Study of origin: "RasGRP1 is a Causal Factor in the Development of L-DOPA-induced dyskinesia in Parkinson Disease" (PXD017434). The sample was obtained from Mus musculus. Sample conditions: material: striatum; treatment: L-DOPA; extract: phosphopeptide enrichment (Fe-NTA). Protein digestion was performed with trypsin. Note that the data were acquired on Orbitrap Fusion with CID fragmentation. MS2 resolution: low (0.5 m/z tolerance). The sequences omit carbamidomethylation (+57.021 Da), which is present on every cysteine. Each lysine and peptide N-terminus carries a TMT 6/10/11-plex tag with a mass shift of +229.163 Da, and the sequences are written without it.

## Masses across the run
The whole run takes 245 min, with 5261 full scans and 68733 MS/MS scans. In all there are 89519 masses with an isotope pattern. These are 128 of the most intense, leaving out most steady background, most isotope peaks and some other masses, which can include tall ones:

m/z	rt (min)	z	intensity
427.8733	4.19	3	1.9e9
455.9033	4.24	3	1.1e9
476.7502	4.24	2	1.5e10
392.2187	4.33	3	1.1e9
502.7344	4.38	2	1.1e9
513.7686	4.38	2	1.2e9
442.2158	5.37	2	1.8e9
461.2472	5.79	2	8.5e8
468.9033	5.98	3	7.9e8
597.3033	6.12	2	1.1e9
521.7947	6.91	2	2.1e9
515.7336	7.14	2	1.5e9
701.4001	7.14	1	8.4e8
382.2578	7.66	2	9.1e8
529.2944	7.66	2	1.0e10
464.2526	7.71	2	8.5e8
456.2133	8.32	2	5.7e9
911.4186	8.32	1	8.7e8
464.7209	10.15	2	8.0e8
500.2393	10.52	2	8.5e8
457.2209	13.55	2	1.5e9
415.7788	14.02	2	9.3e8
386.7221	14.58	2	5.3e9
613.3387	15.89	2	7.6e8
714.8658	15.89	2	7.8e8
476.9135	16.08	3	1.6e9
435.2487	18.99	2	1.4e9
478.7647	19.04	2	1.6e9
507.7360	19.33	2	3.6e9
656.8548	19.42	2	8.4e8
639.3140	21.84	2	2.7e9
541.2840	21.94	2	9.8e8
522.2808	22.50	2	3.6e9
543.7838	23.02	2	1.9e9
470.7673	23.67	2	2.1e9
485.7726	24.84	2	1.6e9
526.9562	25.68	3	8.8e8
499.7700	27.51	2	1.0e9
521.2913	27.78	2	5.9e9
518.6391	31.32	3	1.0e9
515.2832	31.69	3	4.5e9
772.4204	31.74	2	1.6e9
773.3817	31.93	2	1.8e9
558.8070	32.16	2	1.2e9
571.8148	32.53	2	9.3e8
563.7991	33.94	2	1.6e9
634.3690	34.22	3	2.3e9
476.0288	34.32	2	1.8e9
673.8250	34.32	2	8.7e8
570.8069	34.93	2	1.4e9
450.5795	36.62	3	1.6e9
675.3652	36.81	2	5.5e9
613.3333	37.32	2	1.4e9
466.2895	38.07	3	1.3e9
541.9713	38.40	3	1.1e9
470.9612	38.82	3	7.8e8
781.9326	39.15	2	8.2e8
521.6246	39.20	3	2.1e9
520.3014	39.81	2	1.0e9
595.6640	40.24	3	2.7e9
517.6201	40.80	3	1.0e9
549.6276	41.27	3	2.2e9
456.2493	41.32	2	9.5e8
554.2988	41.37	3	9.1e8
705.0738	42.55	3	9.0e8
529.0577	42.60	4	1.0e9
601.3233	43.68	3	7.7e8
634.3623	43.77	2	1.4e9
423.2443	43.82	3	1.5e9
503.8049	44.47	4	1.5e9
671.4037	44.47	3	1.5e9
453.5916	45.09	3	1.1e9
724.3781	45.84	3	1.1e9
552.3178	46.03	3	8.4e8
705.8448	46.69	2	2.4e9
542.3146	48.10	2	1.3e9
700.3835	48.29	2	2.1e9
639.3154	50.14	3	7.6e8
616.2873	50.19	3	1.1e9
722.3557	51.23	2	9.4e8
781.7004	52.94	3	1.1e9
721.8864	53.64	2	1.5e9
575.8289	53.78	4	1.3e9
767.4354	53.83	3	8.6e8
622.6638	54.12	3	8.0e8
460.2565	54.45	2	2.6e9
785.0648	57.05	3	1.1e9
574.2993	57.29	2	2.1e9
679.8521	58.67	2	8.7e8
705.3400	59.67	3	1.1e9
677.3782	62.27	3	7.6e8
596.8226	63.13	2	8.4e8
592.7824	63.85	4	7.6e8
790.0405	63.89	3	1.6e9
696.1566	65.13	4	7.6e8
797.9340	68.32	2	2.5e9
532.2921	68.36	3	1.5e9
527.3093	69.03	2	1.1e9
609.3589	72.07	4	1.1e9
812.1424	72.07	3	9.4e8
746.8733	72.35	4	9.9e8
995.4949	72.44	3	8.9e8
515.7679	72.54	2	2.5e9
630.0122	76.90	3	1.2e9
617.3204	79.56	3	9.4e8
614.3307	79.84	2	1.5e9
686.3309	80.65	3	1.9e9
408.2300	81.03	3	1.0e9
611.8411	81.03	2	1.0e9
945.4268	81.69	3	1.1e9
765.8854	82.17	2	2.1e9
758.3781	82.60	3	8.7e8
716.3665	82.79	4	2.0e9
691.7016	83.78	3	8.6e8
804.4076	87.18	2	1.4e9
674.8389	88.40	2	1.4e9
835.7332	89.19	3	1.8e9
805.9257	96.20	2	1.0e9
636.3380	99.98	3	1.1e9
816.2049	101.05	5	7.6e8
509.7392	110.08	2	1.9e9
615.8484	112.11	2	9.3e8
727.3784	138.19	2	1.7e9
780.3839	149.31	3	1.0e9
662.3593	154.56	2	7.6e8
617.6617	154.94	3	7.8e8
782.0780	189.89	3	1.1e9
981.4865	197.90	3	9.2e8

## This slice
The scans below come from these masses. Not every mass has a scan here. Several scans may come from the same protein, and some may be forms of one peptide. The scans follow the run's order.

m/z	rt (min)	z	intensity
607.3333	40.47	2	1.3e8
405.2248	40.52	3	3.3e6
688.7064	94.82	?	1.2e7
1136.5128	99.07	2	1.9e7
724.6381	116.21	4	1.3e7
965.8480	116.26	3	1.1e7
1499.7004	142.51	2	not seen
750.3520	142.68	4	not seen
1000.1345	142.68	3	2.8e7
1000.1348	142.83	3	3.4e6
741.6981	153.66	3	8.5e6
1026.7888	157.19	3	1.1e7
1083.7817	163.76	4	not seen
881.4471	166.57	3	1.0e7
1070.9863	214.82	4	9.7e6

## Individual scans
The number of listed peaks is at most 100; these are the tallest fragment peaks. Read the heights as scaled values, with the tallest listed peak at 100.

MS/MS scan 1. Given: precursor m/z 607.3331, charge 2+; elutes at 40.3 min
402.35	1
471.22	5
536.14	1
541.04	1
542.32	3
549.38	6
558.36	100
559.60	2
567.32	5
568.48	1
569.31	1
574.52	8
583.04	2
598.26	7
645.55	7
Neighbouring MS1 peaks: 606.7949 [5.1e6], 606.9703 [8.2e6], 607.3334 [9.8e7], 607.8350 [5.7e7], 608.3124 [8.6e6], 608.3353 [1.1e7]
Plausible peptides:
1) TAS[Phospho]APTK (85%)
2) T[Phospho]ASAPTK (10%)
Same sequence; the site is what is uncertain.
Ion assignments (first sequence): b3-H3PO4 = 471.22; b4-H3PO4 = 542.32; parent-H3PO4(2+) = 558.36; y3 = 574.52; y4 = 645.55

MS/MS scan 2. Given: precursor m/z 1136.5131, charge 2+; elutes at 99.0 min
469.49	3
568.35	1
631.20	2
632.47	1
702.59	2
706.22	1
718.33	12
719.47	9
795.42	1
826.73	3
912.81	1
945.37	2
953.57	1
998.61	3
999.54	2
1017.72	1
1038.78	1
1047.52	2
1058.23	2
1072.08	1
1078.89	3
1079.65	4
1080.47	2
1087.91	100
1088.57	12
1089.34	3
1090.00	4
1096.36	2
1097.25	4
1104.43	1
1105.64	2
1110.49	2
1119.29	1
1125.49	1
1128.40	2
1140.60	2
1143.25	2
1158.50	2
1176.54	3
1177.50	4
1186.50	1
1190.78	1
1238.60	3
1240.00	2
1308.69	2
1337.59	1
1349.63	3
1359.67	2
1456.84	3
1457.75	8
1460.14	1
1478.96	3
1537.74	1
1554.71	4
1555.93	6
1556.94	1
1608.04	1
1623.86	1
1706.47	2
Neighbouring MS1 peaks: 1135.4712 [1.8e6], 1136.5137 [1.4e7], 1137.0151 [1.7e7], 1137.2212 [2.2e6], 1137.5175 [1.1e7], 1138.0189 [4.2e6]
Plausible peptides:
1) VAS[Phospho]VEEGDETLDSPGSQSR (90%)
Ion assignments: b3-H3PO4 = 469.49; b4-H3PO4 = 568.35; y7 = 718.33; b8-H3PO4 = 998.61; b8-H3PO4 isotope = 999.54; parent-H3PO4(2+) = 1087.91; b8 = 1096.36; y11-H2O = 1158.50; y11 = 1176.54; b12-H3PO4 = 1456.84; b12 = 1554.71

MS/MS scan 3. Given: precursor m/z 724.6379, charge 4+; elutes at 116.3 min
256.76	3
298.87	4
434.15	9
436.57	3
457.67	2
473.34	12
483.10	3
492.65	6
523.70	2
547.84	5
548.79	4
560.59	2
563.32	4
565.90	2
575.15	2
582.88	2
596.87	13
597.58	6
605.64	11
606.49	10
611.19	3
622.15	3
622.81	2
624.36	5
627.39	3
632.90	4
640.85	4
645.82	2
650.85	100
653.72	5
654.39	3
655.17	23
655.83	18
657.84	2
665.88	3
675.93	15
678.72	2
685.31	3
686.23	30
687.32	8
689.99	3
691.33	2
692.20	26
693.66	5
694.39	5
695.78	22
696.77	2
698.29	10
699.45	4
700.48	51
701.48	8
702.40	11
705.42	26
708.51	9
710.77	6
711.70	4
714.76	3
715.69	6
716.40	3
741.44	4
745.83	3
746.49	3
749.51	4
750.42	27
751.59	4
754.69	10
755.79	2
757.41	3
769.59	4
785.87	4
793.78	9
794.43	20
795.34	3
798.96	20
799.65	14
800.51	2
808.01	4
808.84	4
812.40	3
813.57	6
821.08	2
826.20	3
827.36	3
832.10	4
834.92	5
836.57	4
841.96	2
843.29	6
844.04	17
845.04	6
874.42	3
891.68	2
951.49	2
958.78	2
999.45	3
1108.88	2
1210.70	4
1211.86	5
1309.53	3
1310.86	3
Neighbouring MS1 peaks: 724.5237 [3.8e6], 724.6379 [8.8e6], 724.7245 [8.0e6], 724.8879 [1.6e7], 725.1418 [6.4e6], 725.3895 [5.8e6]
Plausible peptides:
1) VADGQIS[Phospho]TEVSEAPVASDKPK (80%)
2) VADGQIST[Phospho]EVSEAPVASDKPK (15%)
Same sequence; the site is what is uncertain.
Ion assignments (first sequence): y2 = 473.34; y8(2+) = 650.85; b10(2+) = 655.17; y9(2+) = 686.23; y11(2+) = 793.78; b13(2+) = 798.96; b9 = 1210.70; b10 = 1309.53

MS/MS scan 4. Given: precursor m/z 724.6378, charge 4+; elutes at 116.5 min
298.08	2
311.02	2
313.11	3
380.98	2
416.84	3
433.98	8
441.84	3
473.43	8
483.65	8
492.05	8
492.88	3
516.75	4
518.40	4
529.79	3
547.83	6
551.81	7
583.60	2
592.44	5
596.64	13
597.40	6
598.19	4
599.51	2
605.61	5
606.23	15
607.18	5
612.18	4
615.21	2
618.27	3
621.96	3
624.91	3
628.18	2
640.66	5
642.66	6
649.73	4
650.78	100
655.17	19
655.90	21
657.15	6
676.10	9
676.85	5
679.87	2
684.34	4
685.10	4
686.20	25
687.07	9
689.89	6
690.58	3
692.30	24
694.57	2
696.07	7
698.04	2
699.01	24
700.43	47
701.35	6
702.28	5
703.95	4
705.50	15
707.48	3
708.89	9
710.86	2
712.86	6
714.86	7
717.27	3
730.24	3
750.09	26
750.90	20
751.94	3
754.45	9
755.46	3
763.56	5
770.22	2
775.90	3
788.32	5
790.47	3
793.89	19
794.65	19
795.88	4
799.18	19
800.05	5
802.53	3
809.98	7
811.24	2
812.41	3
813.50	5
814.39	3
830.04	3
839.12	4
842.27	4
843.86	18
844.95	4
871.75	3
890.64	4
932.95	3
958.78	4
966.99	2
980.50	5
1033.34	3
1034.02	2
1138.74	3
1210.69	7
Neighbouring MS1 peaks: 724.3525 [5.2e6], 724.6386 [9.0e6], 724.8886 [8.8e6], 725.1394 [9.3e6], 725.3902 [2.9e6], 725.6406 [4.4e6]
Plausible peptides:
1) VADGQIS[Phospho]TEVSEAPVASDKPK (95%)
2) VADGQIST[Phospho]EVSEAPVASDKPK (5%)
Same sequence; the site is what is uncertain.
Ion assignments (first sequence): y2 = 473.43; y8(2+) = 650.78; b10(2+) = 655.17; y9(2+) = 686.20; b11(2+) = 699.01; b13-H3PO4(2+) = 750.09; b12-H2O(2+) = 754.45; y11(2+) = 793.89; b13(2+) = 799.18; y12(2+) = 843.86; b7 = 980.50; b9 = 1210.69

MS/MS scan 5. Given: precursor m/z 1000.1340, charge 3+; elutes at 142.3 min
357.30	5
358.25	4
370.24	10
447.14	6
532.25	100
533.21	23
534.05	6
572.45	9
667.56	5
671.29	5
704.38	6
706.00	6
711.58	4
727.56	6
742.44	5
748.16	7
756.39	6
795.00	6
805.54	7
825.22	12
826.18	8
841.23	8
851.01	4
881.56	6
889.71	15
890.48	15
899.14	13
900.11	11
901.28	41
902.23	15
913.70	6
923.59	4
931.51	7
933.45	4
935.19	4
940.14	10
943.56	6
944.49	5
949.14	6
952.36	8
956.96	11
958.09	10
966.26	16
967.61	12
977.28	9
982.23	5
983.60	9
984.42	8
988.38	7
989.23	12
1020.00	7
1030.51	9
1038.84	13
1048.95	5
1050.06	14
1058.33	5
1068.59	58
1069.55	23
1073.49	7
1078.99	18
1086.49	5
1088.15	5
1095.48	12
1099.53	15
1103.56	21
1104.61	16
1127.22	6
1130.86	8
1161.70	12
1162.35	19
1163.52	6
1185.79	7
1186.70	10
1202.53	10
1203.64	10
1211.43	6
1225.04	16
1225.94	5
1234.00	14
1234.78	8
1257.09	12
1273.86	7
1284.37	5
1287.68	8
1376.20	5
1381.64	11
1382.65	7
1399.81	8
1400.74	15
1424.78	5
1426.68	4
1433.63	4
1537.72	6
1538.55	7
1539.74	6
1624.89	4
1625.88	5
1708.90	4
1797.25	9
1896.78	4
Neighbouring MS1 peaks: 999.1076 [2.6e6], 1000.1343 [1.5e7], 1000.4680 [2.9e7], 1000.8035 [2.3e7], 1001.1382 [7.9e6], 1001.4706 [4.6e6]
Plausible peptides:
1) TVS[Phospho]VEGDAPGSDLSTAVDSPGSQPPYR (80%)
2) T[Phospho]VSVEGDAPGSDLSTAVDSPGSQPPYR (20%)
Same sequence; the site is what is uncertain.
Ion assignments (first sequence): y4 = 532.25; y4 isotope = 533.21; b5 = 825.22; b5 isotope = 826.18; b16(2+) = 899.14; y8 = 901.28; y8 isotope = 902.23; b18-H3PO4(2+) or y19-H2O(2+) = 956.96; y19(2+) = 966.26; parent-H3PO4(3+) = 967.61; y9 = 988.38; b20-H3PO4(2+) = 1048.95; b8 = 1068.59; b8 isotope = 1069.55; y22-NH3(2+) or y22-H2O(2+) = 1078.99; y10-NH3 = 1086.49; y10 = 1103.56; y10 isotope = 1104.61; y11 = 1202.53; b23-H2O(2+) = 1225.04; b23(2+) or b24-H3PO4(2+) = 1234.00; b12 = 1424.78; b13 = 1537.72; b13 isotope = 1538.55; b14 = 1624.89; b14 isotope = 1625.88

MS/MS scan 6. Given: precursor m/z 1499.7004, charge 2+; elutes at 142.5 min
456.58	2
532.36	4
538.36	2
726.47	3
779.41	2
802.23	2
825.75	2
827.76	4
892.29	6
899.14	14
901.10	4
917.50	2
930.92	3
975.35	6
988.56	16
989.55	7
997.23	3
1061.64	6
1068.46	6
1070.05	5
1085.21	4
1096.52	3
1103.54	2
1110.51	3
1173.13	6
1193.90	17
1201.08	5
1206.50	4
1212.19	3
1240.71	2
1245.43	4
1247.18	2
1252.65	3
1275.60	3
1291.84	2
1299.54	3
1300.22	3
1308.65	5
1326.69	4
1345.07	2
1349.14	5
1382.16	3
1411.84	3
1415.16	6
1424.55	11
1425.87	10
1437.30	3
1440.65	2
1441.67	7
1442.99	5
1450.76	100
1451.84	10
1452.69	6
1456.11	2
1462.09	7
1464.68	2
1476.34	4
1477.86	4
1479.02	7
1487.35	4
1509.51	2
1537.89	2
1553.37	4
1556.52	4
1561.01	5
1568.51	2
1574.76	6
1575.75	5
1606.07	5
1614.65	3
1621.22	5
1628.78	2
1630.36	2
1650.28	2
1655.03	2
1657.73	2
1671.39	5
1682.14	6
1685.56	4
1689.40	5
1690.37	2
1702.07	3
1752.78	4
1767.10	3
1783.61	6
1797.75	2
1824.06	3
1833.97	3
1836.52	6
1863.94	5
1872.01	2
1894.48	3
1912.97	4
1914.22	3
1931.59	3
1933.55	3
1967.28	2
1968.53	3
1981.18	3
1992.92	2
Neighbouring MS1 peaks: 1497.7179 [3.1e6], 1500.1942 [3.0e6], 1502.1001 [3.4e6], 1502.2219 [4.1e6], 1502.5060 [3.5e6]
Plausible peptides:
1) TVS[Phospho]VEGDAPGSDLSTAVDSPGSQPPYR (60%)
2) T[Phospho]VSVEGDAPGSDLSTAVDSPGSQPPYR (25%)
Same sequence; the site is what is uncertain.
Ion assignments (first sequence): y4 = 532.36; b7-H3PO4 or b16(2+) = 899.14; y9 = 988.56; y9 isotope = 989.55; b8 = 1068.46; y10 = 1103.54; b12-H3PO4 = 1326.69; b12 = 1424.55; parent-H3PO4(2+) = 1450.76; y15 = 1574.76; y15 isotope = 1575.75; b17-H3PO4 = 1797.75; y18 = 1833.97; b18-H2O = 1992.92

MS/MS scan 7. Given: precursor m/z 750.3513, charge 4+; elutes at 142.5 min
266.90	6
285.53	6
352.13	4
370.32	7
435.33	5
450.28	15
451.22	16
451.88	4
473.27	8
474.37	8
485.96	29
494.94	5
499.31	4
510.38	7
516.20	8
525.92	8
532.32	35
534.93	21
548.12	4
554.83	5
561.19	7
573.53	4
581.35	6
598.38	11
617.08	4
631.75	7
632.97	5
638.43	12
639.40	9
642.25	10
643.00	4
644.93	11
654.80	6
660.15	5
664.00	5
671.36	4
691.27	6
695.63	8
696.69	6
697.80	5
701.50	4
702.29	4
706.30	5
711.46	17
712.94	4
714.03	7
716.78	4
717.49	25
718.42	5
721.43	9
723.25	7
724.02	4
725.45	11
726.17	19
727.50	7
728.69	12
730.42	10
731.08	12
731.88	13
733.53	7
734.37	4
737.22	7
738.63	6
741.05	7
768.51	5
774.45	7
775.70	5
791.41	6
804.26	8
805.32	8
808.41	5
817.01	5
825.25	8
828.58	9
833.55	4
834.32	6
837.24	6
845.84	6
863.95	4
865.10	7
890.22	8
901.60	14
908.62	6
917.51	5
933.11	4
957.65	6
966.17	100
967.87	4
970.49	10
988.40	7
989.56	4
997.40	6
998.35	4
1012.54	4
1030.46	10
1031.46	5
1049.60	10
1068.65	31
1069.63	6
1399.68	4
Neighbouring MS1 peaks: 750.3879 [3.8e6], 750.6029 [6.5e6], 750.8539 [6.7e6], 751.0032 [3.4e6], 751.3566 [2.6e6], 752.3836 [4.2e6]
Plausible peptides:
1) TVS[Phospho]VEGDAPGSDLSTAVDSPGSQPPYR (60%)
2) T[Phospho]VSVEGDAPGSDLSTAVDSPGSQPPYR (40%)
Same sequence; the site is what is uncertain.
Ion assignments (first sequence): y3 = 435.33; y8(2+) = 451.22; b8-H3PO4(2+) or y9-H2O(2+) = 485.96; y4 = 532.32; b4-H3PO4 = 598.38; parent-H3PO4(4+) = 726.17; b5-H3PO4 = 727.50; y6-NH3 = 730.42; y8 = 901.60; y18(2+) = 917.51; y19(2+) = 966.17; y9-H2O or b8-H3PO4 = 970.49; b8 = 1068.65; b8 isotope = 1069.63

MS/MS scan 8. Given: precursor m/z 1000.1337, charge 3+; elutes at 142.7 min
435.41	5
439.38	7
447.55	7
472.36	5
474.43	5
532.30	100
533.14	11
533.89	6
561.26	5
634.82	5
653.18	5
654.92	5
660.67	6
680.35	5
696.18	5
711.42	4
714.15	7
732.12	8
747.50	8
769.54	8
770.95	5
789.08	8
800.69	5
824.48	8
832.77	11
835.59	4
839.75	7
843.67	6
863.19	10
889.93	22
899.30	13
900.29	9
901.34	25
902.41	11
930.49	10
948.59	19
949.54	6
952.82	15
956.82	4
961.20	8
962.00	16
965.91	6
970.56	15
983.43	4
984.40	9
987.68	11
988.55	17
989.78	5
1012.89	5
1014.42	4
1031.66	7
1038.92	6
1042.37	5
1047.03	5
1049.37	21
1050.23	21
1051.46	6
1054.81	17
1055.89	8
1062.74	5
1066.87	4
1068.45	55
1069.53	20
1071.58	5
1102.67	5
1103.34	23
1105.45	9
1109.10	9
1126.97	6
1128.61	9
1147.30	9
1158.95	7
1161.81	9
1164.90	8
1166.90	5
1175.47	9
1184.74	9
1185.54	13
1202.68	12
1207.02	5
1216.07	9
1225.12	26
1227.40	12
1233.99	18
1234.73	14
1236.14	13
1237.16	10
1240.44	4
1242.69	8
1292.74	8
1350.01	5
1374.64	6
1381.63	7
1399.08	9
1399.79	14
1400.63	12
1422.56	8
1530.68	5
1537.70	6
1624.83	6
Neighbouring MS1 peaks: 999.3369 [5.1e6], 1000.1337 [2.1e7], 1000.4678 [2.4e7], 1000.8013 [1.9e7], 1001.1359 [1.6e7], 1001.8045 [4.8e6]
Plausible peptides:
1) TVS[Phospho]VEGDAPGSDLSTAVDSPGSQPPYR (65%)
2) T[Phospho]VSVEGDAPGSDLSTAVDSPGSQPPYR (35%)
Same sequence; the site is what is uncertain.
Ion assignments (first sequence): y3 = 435.41; y4 = 532.30; y4 isotope = 533.14; y6 = 747.50; b13(2+) = 769.54; b16-H2O(2+) = 889.93; y8 = 901.34; y8 isotope = 902.41; b17(2+) = 948.59; y19(2+) = 965.91; b8-H3PO4 or y9-H2O = 970.56; y9 = 988.55; b19(2+) or b20-H3PO4(2+) = 1049.37; b8 = 1068.45; b8 isotope = 1069.53; y10 = 1103.34; y11-NH3 or b23-H3PO4(2+) = 1185.54; y11 = 1202.68; b23-H2O(2+) = 1225.12; b23(2+) or b24-H3PO4(2+) = 1233.99; y25-H3PO4(2+) = 1236.14; y13 = 1374.64; b13 = 1537.70; b14 = 1624.83

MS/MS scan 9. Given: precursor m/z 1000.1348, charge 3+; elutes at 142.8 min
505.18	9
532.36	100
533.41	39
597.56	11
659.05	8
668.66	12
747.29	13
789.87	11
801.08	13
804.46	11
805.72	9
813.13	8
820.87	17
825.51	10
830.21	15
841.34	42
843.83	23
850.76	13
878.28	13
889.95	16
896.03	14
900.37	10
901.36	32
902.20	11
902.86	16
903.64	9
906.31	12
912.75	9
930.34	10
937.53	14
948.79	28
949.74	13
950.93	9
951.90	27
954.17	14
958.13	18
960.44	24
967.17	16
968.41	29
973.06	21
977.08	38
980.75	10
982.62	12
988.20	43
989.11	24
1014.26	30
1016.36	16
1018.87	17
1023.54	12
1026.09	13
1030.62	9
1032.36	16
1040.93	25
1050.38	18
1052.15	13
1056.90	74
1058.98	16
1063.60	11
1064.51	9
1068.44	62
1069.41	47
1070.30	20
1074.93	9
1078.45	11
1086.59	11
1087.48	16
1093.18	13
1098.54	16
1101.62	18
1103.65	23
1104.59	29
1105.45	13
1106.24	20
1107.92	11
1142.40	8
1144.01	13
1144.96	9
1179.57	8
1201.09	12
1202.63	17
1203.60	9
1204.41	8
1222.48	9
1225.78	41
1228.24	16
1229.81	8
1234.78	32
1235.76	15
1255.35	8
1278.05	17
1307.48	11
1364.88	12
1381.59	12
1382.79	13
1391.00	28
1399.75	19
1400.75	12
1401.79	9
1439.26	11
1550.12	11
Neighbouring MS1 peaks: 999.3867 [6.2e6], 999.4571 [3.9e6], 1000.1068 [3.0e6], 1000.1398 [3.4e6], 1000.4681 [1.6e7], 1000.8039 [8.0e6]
Plausible peptides:
1) TVS[Phospho]VEGDAPGSDLSTAVDSPGSQPPYR (75%)
2) T[Phospho]VSVEGDAPGSDLSTAVDSPGSQPPYR (20%)
Same sequence; the site is what is uncertain.
Ion assignments (first sequence): y4 = 532.36; y4 isotope = 533.41; y6 = 747.29; y7 = 804.46; b14(2+) = 813.13; y8 = 901.36; y8 isotope = 902.20; y9 = 988.20; y9 isotope = 989.11; y21(2+) = 1058.98; b8 = 1068.44; b8 isotope = 1069.41; y22(2+) = 1087.48; y10 = 1103.65; y11 = 1202.63; y11 isotope = 1203.60; b10 = 1222.48

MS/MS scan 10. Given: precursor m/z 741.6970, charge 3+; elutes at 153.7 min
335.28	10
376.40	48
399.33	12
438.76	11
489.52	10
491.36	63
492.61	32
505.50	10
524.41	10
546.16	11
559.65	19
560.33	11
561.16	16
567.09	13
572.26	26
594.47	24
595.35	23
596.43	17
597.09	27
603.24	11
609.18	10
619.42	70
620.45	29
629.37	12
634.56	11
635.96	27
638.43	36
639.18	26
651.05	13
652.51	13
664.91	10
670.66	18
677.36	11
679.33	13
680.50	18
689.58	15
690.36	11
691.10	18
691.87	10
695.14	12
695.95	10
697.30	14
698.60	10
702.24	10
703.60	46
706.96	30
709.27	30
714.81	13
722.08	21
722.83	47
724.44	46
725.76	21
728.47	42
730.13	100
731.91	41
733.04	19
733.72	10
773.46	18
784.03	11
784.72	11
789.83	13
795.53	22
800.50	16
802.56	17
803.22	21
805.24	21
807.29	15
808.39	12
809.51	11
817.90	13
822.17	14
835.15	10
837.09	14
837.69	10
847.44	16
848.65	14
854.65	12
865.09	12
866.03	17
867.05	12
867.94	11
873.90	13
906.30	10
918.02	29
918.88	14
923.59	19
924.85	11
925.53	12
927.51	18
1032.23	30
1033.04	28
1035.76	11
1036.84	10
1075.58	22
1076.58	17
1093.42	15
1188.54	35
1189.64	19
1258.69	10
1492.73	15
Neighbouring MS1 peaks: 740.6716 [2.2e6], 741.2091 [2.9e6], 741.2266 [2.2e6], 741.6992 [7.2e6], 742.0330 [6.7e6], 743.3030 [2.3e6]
Plausible peptides:
1) ALS[Phospho]DSYELSTDLQDK (50%)
2) ALSDS[Phospho]YELSTDLQDK (35%)
3) ALSDSY[Phospho]ELSTDLQDK (5%)
Same sequence; the site is what is uncertain.
Ion assignments (first sequence): y1 = 376.40; b7-H3PO4(2+) = 489.52; y2 = 491.36; y3 = 619.42; y3 isotope = 620.45; b9(2+) = 638.43; parent-H3PO4(3+) = 709.27; b12(2+) = 803.22; y12(2+) = 822.17; y5 = 847.44; y7 = 1035.76; b7 = 1075.58; b7 isotope = 1076.58; b8 = 1188.54; b8 isotope = 1189.64

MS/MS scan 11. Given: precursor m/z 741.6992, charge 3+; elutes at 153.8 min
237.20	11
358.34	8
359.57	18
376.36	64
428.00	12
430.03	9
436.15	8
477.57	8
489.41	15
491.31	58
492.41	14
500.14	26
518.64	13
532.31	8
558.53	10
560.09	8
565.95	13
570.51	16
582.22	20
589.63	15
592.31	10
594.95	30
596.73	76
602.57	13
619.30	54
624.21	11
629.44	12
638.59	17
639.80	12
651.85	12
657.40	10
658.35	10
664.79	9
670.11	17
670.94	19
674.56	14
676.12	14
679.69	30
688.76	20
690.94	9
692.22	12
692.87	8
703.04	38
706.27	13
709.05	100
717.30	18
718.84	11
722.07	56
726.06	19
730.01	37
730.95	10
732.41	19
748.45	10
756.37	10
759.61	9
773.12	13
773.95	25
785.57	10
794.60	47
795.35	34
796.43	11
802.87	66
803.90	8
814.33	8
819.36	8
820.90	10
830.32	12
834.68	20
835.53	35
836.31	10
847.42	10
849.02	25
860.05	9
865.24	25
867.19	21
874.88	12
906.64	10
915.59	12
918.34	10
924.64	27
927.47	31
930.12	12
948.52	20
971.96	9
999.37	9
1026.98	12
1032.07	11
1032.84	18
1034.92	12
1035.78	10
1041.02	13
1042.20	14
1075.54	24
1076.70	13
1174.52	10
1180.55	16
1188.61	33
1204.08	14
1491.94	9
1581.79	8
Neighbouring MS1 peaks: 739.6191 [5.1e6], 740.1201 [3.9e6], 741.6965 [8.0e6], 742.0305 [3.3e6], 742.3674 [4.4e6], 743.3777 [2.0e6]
Plausible peptides:
1) ALSDSY[Phospho]ELSTDLQDK (80%)
2) ALSDS[Phospho]YELSTDLQDK (10%)
3) ALS[Phospho]DSYELSTDLQDK (5%)
Same sequence; the site is what is uncertain.
Ion assignments (first sequence): y1-H2O = 358.34; y1 = 376.36; y2 = 491.31; y2 isotope = 492.41; y7(2+) = 518.64; b8(2+) = 594.95; y3 = 619.30; b9-H2O(2+) = 629.44; b9(2+) = 638.59; b10(2+) = 688.76; y4 = 732.41; b12(2+) = 802.87; y5 = 847.42; b13(2+) = 867.19; b14-H2O(2+) = 915.59; b14(2+) = 924.64; y6 = 948.52; b7 = 1075.54; b7 isotope = 1076.70; b8 = 1188.61

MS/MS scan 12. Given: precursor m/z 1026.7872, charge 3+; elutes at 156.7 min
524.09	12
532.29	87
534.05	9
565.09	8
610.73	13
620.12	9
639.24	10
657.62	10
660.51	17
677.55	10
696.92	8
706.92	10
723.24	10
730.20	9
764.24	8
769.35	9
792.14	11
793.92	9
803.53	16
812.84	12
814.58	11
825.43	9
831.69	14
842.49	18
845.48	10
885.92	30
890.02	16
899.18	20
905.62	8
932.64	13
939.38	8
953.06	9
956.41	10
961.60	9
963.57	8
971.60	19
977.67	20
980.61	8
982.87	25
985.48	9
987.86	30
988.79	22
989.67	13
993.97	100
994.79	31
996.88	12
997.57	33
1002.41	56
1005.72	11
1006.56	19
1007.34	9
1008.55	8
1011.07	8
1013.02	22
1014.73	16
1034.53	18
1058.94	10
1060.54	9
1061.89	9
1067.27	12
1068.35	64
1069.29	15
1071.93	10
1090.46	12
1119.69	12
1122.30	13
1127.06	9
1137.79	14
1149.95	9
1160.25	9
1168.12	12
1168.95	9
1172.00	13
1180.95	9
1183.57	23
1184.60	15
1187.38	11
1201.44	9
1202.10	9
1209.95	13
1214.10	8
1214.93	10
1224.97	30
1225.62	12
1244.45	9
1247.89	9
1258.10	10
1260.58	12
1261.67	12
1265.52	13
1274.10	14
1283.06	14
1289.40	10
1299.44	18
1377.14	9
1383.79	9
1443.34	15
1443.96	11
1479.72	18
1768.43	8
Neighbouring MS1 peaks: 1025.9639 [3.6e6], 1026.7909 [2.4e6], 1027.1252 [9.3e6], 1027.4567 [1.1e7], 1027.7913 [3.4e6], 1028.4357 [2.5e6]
Plausible peptides:
1) TVSVEGDAPGS[Phospho]DLSTAVDS[Phospho]PGSQPPYR (25%)
2) TVS[Phospho]VEGDAPGSDLSTAVDS[Phospho]PGSQPPYR (20%)
3) T[Phospho]VSVEGDAPGSDLSTAVDS[Phospho]PGSQPPYR (10%)
4) TVS[Phospho]VEGDAPGSDLST[Phospho]AVDSPGSQPPYR (5%)
Same sequence; the site is what is uncertain.
Ion assignments (first sequence): y4 = 532.29; y5 = 660.51; y12(2+) = 677.55; b14-H3PO4(2+) = 764.24; b13(2+) = 769.35; b15-H3PO4(2+) = 814.58; b16(2+) = 899.18; parent-H3PO4(3+) = 993.97; y18(2+) = 997.57; y9 = 1068.35; y9 isotope = 1069.29; y10 = 1183.57

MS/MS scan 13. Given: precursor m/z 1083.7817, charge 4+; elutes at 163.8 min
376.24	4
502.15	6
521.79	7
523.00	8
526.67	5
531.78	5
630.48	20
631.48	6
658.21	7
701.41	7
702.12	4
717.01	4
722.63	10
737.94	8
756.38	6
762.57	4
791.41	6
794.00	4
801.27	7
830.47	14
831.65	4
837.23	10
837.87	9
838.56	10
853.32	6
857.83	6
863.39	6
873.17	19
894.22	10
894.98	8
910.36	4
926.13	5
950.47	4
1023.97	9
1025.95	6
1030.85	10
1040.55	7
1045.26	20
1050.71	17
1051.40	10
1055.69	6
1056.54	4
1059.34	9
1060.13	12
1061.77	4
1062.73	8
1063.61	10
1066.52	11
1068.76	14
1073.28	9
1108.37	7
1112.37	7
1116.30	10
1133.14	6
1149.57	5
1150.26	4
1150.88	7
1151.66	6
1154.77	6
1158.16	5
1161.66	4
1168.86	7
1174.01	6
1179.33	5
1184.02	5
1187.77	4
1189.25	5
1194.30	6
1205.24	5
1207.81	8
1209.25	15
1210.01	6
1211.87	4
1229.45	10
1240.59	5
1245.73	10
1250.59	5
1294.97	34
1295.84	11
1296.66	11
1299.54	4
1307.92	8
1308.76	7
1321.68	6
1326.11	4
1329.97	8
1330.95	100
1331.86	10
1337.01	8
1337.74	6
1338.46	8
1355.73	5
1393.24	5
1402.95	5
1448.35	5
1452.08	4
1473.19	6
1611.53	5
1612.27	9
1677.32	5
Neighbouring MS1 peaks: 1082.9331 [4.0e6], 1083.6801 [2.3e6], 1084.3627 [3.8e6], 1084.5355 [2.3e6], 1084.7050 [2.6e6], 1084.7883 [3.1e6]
Plausible peptides:
1) KGFPELALGTQDAGSEGAADDVAPSS[Phospho]PNPALEAPTQER (75%)
2) KGFPELALGTQDAGSEGAADDVAPS[Phospho]SPNPALEAPTQER (15%)
Same sequence; the site is what is uncertain.
Ion assignments (first sequence): y5 = 630.48; y5 isotope = 631.48; y6 = 701.41; b3 = 791.41; y7 = 830.47; y7 isotope = 831.65; y15(2+) = 837.87; y16(2+) = 873.17; b13(2+) = 894.22; y20-H3PO4(2+) = 1023.97; b16(2+) = 1030.85; y20(2+) = 1073.28; b20(2+) = 1187.77; b22(2+) = 1294.97; b8-H2O = 1296.66

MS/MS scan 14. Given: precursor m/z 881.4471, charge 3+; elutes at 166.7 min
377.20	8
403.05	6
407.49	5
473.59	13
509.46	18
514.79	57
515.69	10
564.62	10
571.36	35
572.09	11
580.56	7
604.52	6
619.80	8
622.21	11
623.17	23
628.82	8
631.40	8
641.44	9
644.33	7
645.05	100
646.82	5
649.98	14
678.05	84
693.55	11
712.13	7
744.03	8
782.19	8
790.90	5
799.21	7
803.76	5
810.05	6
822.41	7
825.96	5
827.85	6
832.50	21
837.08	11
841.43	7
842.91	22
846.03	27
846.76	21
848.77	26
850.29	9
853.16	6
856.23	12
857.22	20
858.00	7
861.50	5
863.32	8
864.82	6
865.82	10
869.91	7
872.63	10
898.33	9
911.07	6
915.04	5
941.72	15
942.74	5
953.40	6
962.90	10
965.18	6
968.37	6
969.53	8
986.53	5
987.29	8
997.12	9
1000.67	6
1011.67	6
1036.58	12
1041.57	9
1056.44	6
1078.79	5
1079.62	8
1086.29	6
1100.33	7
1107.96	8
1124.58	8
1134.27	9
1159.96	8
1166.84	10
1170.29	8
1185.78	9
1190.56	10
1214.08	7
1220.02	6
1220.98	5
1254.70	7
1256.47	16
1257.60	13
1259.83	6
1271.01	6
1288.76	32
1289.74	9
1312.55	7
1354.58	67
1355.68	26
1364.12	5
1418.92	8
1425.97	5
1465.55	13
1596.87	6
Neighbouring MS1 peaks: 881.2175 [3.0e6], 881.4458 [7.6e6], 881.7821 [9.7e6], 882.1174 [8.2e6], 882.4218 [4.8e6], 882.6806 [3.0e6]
Plausible peptides:
1) AAHLPLLTIEPPSDSS[Phospho]VDLSDR (45%)
2) AAHLPLLTIEPPSDS[Phospho]SVDLSDR (35%)
3) AAHLPLLTIEPPSDSSVDLS[Phospho]DR (15%)
Same sequence; the site is what is uncertain.
Ion assignments (first sequence): y3 = 377.20; b7(2+) = 473.59; b3 = 509.46; b4 = 622.21; y12-H3PO4(2+) = 628.82; b10(2+) = 645.05; y12(2+) = 678.05; b11(2+) or y13-H3PO4(2+) = 693.55; b6 = 832.50; b14(2+) = 842.91; y16-H3PO4(2+) = 857.22; y17(2+) = 962.90; y9-NH3 = 1056.44; b21-H3PO4(2+) = 1185.78; b10 = 1288.76; b10 isotope = 1289.74; y12 = 1354.58; y12 isotope = 1355.68; y14 = 1596.87

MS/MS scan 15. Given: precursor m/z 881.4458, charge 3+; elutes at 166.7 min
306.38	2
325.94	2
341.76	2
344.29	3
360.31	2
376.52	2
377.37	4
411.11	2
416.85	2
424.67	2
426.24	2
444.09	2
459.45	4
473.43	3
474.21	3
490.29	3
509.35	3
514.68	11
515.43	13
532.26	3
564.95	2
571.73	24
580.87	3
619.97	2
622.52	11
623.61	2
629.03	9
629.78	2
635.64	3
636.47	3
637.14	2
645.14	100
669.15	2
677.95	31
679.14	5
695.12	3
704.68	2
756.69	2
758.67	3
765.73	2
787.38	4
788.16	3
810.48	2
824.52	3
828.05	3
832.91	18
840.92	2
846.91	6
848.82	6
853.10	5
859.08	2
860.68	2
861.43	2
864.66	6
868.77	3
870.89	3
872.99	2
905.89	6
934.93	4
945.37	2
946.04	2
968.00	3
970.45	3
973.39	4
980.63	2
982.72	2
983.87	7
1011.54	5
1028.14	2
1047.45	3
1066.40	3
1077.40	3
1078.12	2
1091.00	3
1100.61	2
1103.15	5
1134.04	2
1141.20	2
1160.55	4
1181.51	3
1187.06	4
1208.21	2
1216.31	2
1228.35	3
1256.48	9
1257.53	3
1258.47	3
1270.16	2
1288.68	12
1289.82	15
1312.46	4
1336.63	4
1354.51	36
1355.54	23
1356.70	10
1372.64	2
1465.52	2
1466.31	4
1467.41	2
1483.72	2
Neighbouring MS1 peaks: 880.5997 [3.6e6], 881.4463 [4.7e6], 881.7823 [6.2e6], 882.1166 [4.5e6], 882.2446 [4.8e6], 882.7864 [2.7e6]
Plausible peptides:
1) AAHLPLLTIEPPSDSS[Phospho]VDLSDR (45%)
2) AAHLPLLTIEPPSDS[Phospho]SVDLSDR (35%)
3) AAHLPLLTIEPPS[Phospho]DSSVDLSDR (15%)
Same sequence; the site is what is uncertain.
Ion assignments (first sequence): a2 = 344.29; y4 = 490.29; b3 = 509.35; b9-H2O(2+) or y10-H2O(2+) = 571.73; b4 = 622.52; b4 isotope = 623.61; y12-H3PO4(2+) or y11(2+) = 629.03; b10(2+) = 645.14; y12(2+) = 677.95; b18-H3PO4(2+) = 1028.14; y10 = 1160.55; y12-H3PO4 = 1256.48; b10 = 1288.68; y12 = 1354.51; y12 isotope = 1355.54; y13 = 1483.72

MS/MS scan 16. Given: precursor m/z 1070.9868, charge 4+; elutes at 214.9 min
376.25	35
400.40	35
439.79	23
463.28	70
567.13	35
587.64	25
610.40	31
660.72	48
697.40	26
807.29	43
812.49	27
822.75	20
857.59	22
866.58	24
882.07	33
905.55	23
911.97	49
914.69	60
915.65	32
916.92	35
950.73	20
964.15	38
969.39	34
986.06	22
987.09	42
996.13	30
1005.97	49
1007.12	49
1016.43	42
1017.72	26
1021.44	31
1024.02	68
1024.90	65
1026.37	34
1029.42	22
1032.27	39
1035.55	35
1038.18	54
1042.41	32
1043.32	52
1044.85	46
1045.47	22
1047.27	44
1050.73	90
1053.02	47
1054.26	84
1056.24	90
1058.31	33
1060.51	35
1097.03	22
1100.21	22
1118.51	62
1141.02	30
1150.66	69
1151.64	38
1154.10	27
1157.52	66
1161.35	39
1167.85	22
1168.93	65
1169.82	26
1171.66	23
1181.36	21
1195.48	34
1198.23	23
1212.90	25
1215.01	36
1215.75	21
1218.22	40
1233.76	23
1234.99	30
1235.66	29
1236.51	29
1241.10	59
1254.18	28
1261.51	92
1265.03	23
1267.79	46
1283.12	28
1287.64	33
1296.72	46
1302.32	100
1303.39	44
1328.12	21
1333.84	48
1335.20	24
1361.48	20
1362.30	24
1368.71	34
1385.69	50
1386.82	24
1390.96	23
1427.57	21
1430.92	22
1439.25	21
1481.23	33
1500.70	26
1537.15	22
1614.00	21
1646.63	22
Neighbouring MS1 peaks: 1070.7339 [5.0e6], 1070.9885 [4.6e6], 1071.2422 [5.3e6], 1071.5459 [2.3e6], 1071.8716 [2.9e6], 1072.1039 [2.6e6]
Plausible peptides:
1) GLPYGGS[Phospho]CGGGIDGGGSSVTTSGEFSNDITELEDSFSK picked at isotope +1 (55%)
2) GLPYGGSCGGGIDGGGS[Phospho]SVTTSGEFSNDITELEDSFSK picked at isotope +1 (10%)
3) GLPYGGSCGGGIDGGGSS[Phospho]VTTSGEFSNDITELEDSFSK picked at isotope +1 (10%)
4) GLPYGGSCGGGIDGGGSSVT[Phospho]TSGEFSNDITELEDSFSK picked at isotope +1 (5%)
Same sequence; the site is what is uncertain.
Ion assignments (first sequence): y1 = 376.25; b2 = 400.40; y2 = 463.28; y3 = 610.40; y4 = 697.40; y5 = 812.49; y13(2+) = 857.59; b9-H3PO4 = 1060.51; b23-H3PO4(2+) = 1097.03; y19(2+) = 1168.93; y20(2+) = 1218.22; b25-H3PO4(2+) = 1234.99; y21(2+) = 1261.51; b12-H3PO4 = 1287.64; y23(2+) = 1333.84; y24(2+) = 1362.30; b12 = 1385.69; b12 isotope = 1386.82; y25(2+) = 1390.96; y26-H2O(2+) = 1439.25; b13 = 1500.70; b31(2+) = 1614.00

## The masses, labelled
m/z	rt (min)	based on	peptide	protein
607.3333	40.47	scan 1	TAS[Phospho]APTK (site uncertain)	Plch2
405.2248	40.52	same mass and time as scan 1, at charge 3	TAS[Phospho]APTK (site uncertain)	Plch2
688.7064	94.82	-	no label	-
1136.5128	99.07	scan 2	VAS[Phospho]VEEGDETLDSPGSQSR	Plch2
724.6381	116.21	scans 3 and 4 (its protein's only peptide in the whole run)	VADGQIS[Phospho]TEVSEAPVASDKPK (site uncertain)	Slc6a1 (rests on one peptide)
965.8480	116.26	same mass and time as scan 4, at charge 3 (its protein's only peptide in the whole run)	VADGQIS[Phospho]TEVSEAPVASDKPK (site uncertain)	Slc6a1 (rests on one peptide)
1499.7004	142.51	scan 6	TVS[Phospho]VEGDAPGSDLSTAVDSPGSQPPYR (site uncertain)	a variant or close relative of Iqsec2
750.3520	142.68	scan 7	TVS[Phospho]VEGDAPGSDLSTAVDSPGSQPPYR (site uncertain)	a variant or close relative of Iqsec2
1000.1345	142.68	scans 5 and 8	TVS[Phospho]VEGDAPGSDLSTAVDSPGSQPPYR (site uncertain)	a variant or close relative of Iqsec2
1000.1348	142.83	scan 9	TVS[Phospho]VEGDAPGSDLSTAVDSPGSQPPYR (site uncertain)	a variant or close relative of Iqsec2
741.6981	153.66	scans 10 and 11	ALSDSY[Phospho]ELSTDLQDK (site uncertain)	Iqsec2
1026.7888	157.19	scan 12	TVSVEGDAPGS[Phospho]DLSTAVDS[Phospho]PGSQPPYR (only a guess)	a variant or close relative of Iqsec2, if the peptide is right
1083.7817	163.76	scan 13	KGFPELALGTQDAGSEGAADDVAPSS[Phospho]PNPALEAPTQER (site uncertain)	Plch2
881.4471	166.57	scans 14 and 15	AAHLPLLTIEPPSDSS[Phospho]VDLSDR (site uncertain)	Iqsec2
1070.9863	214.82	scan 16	GLPYGGS[Phospho]CGGGIDGGGSSVTTSGEFSNDITELEDSFSK picked at isotope +1 (uncertain)	Iqsec2, if the peptide is right

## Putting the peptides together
- Scans 1, 2 and 13: 3 peptides of 1-phosphatidylinositol 4,5-bisphosphate phosphodiesterase eta-2 (Plch2, A2AP18). These scans cover residues 674-692, 1010-1016 and 1023-1060 of its 1501 residues.
- Scans 5, 6, 7, 8, 9, 10, 11, 14 and 15: 3 peptides of IQ motif and SEC7 domain-containing protein 2 (Iqsec2, Q5DU25) or of its close relatives. Scans 12 and 16 may belong here too.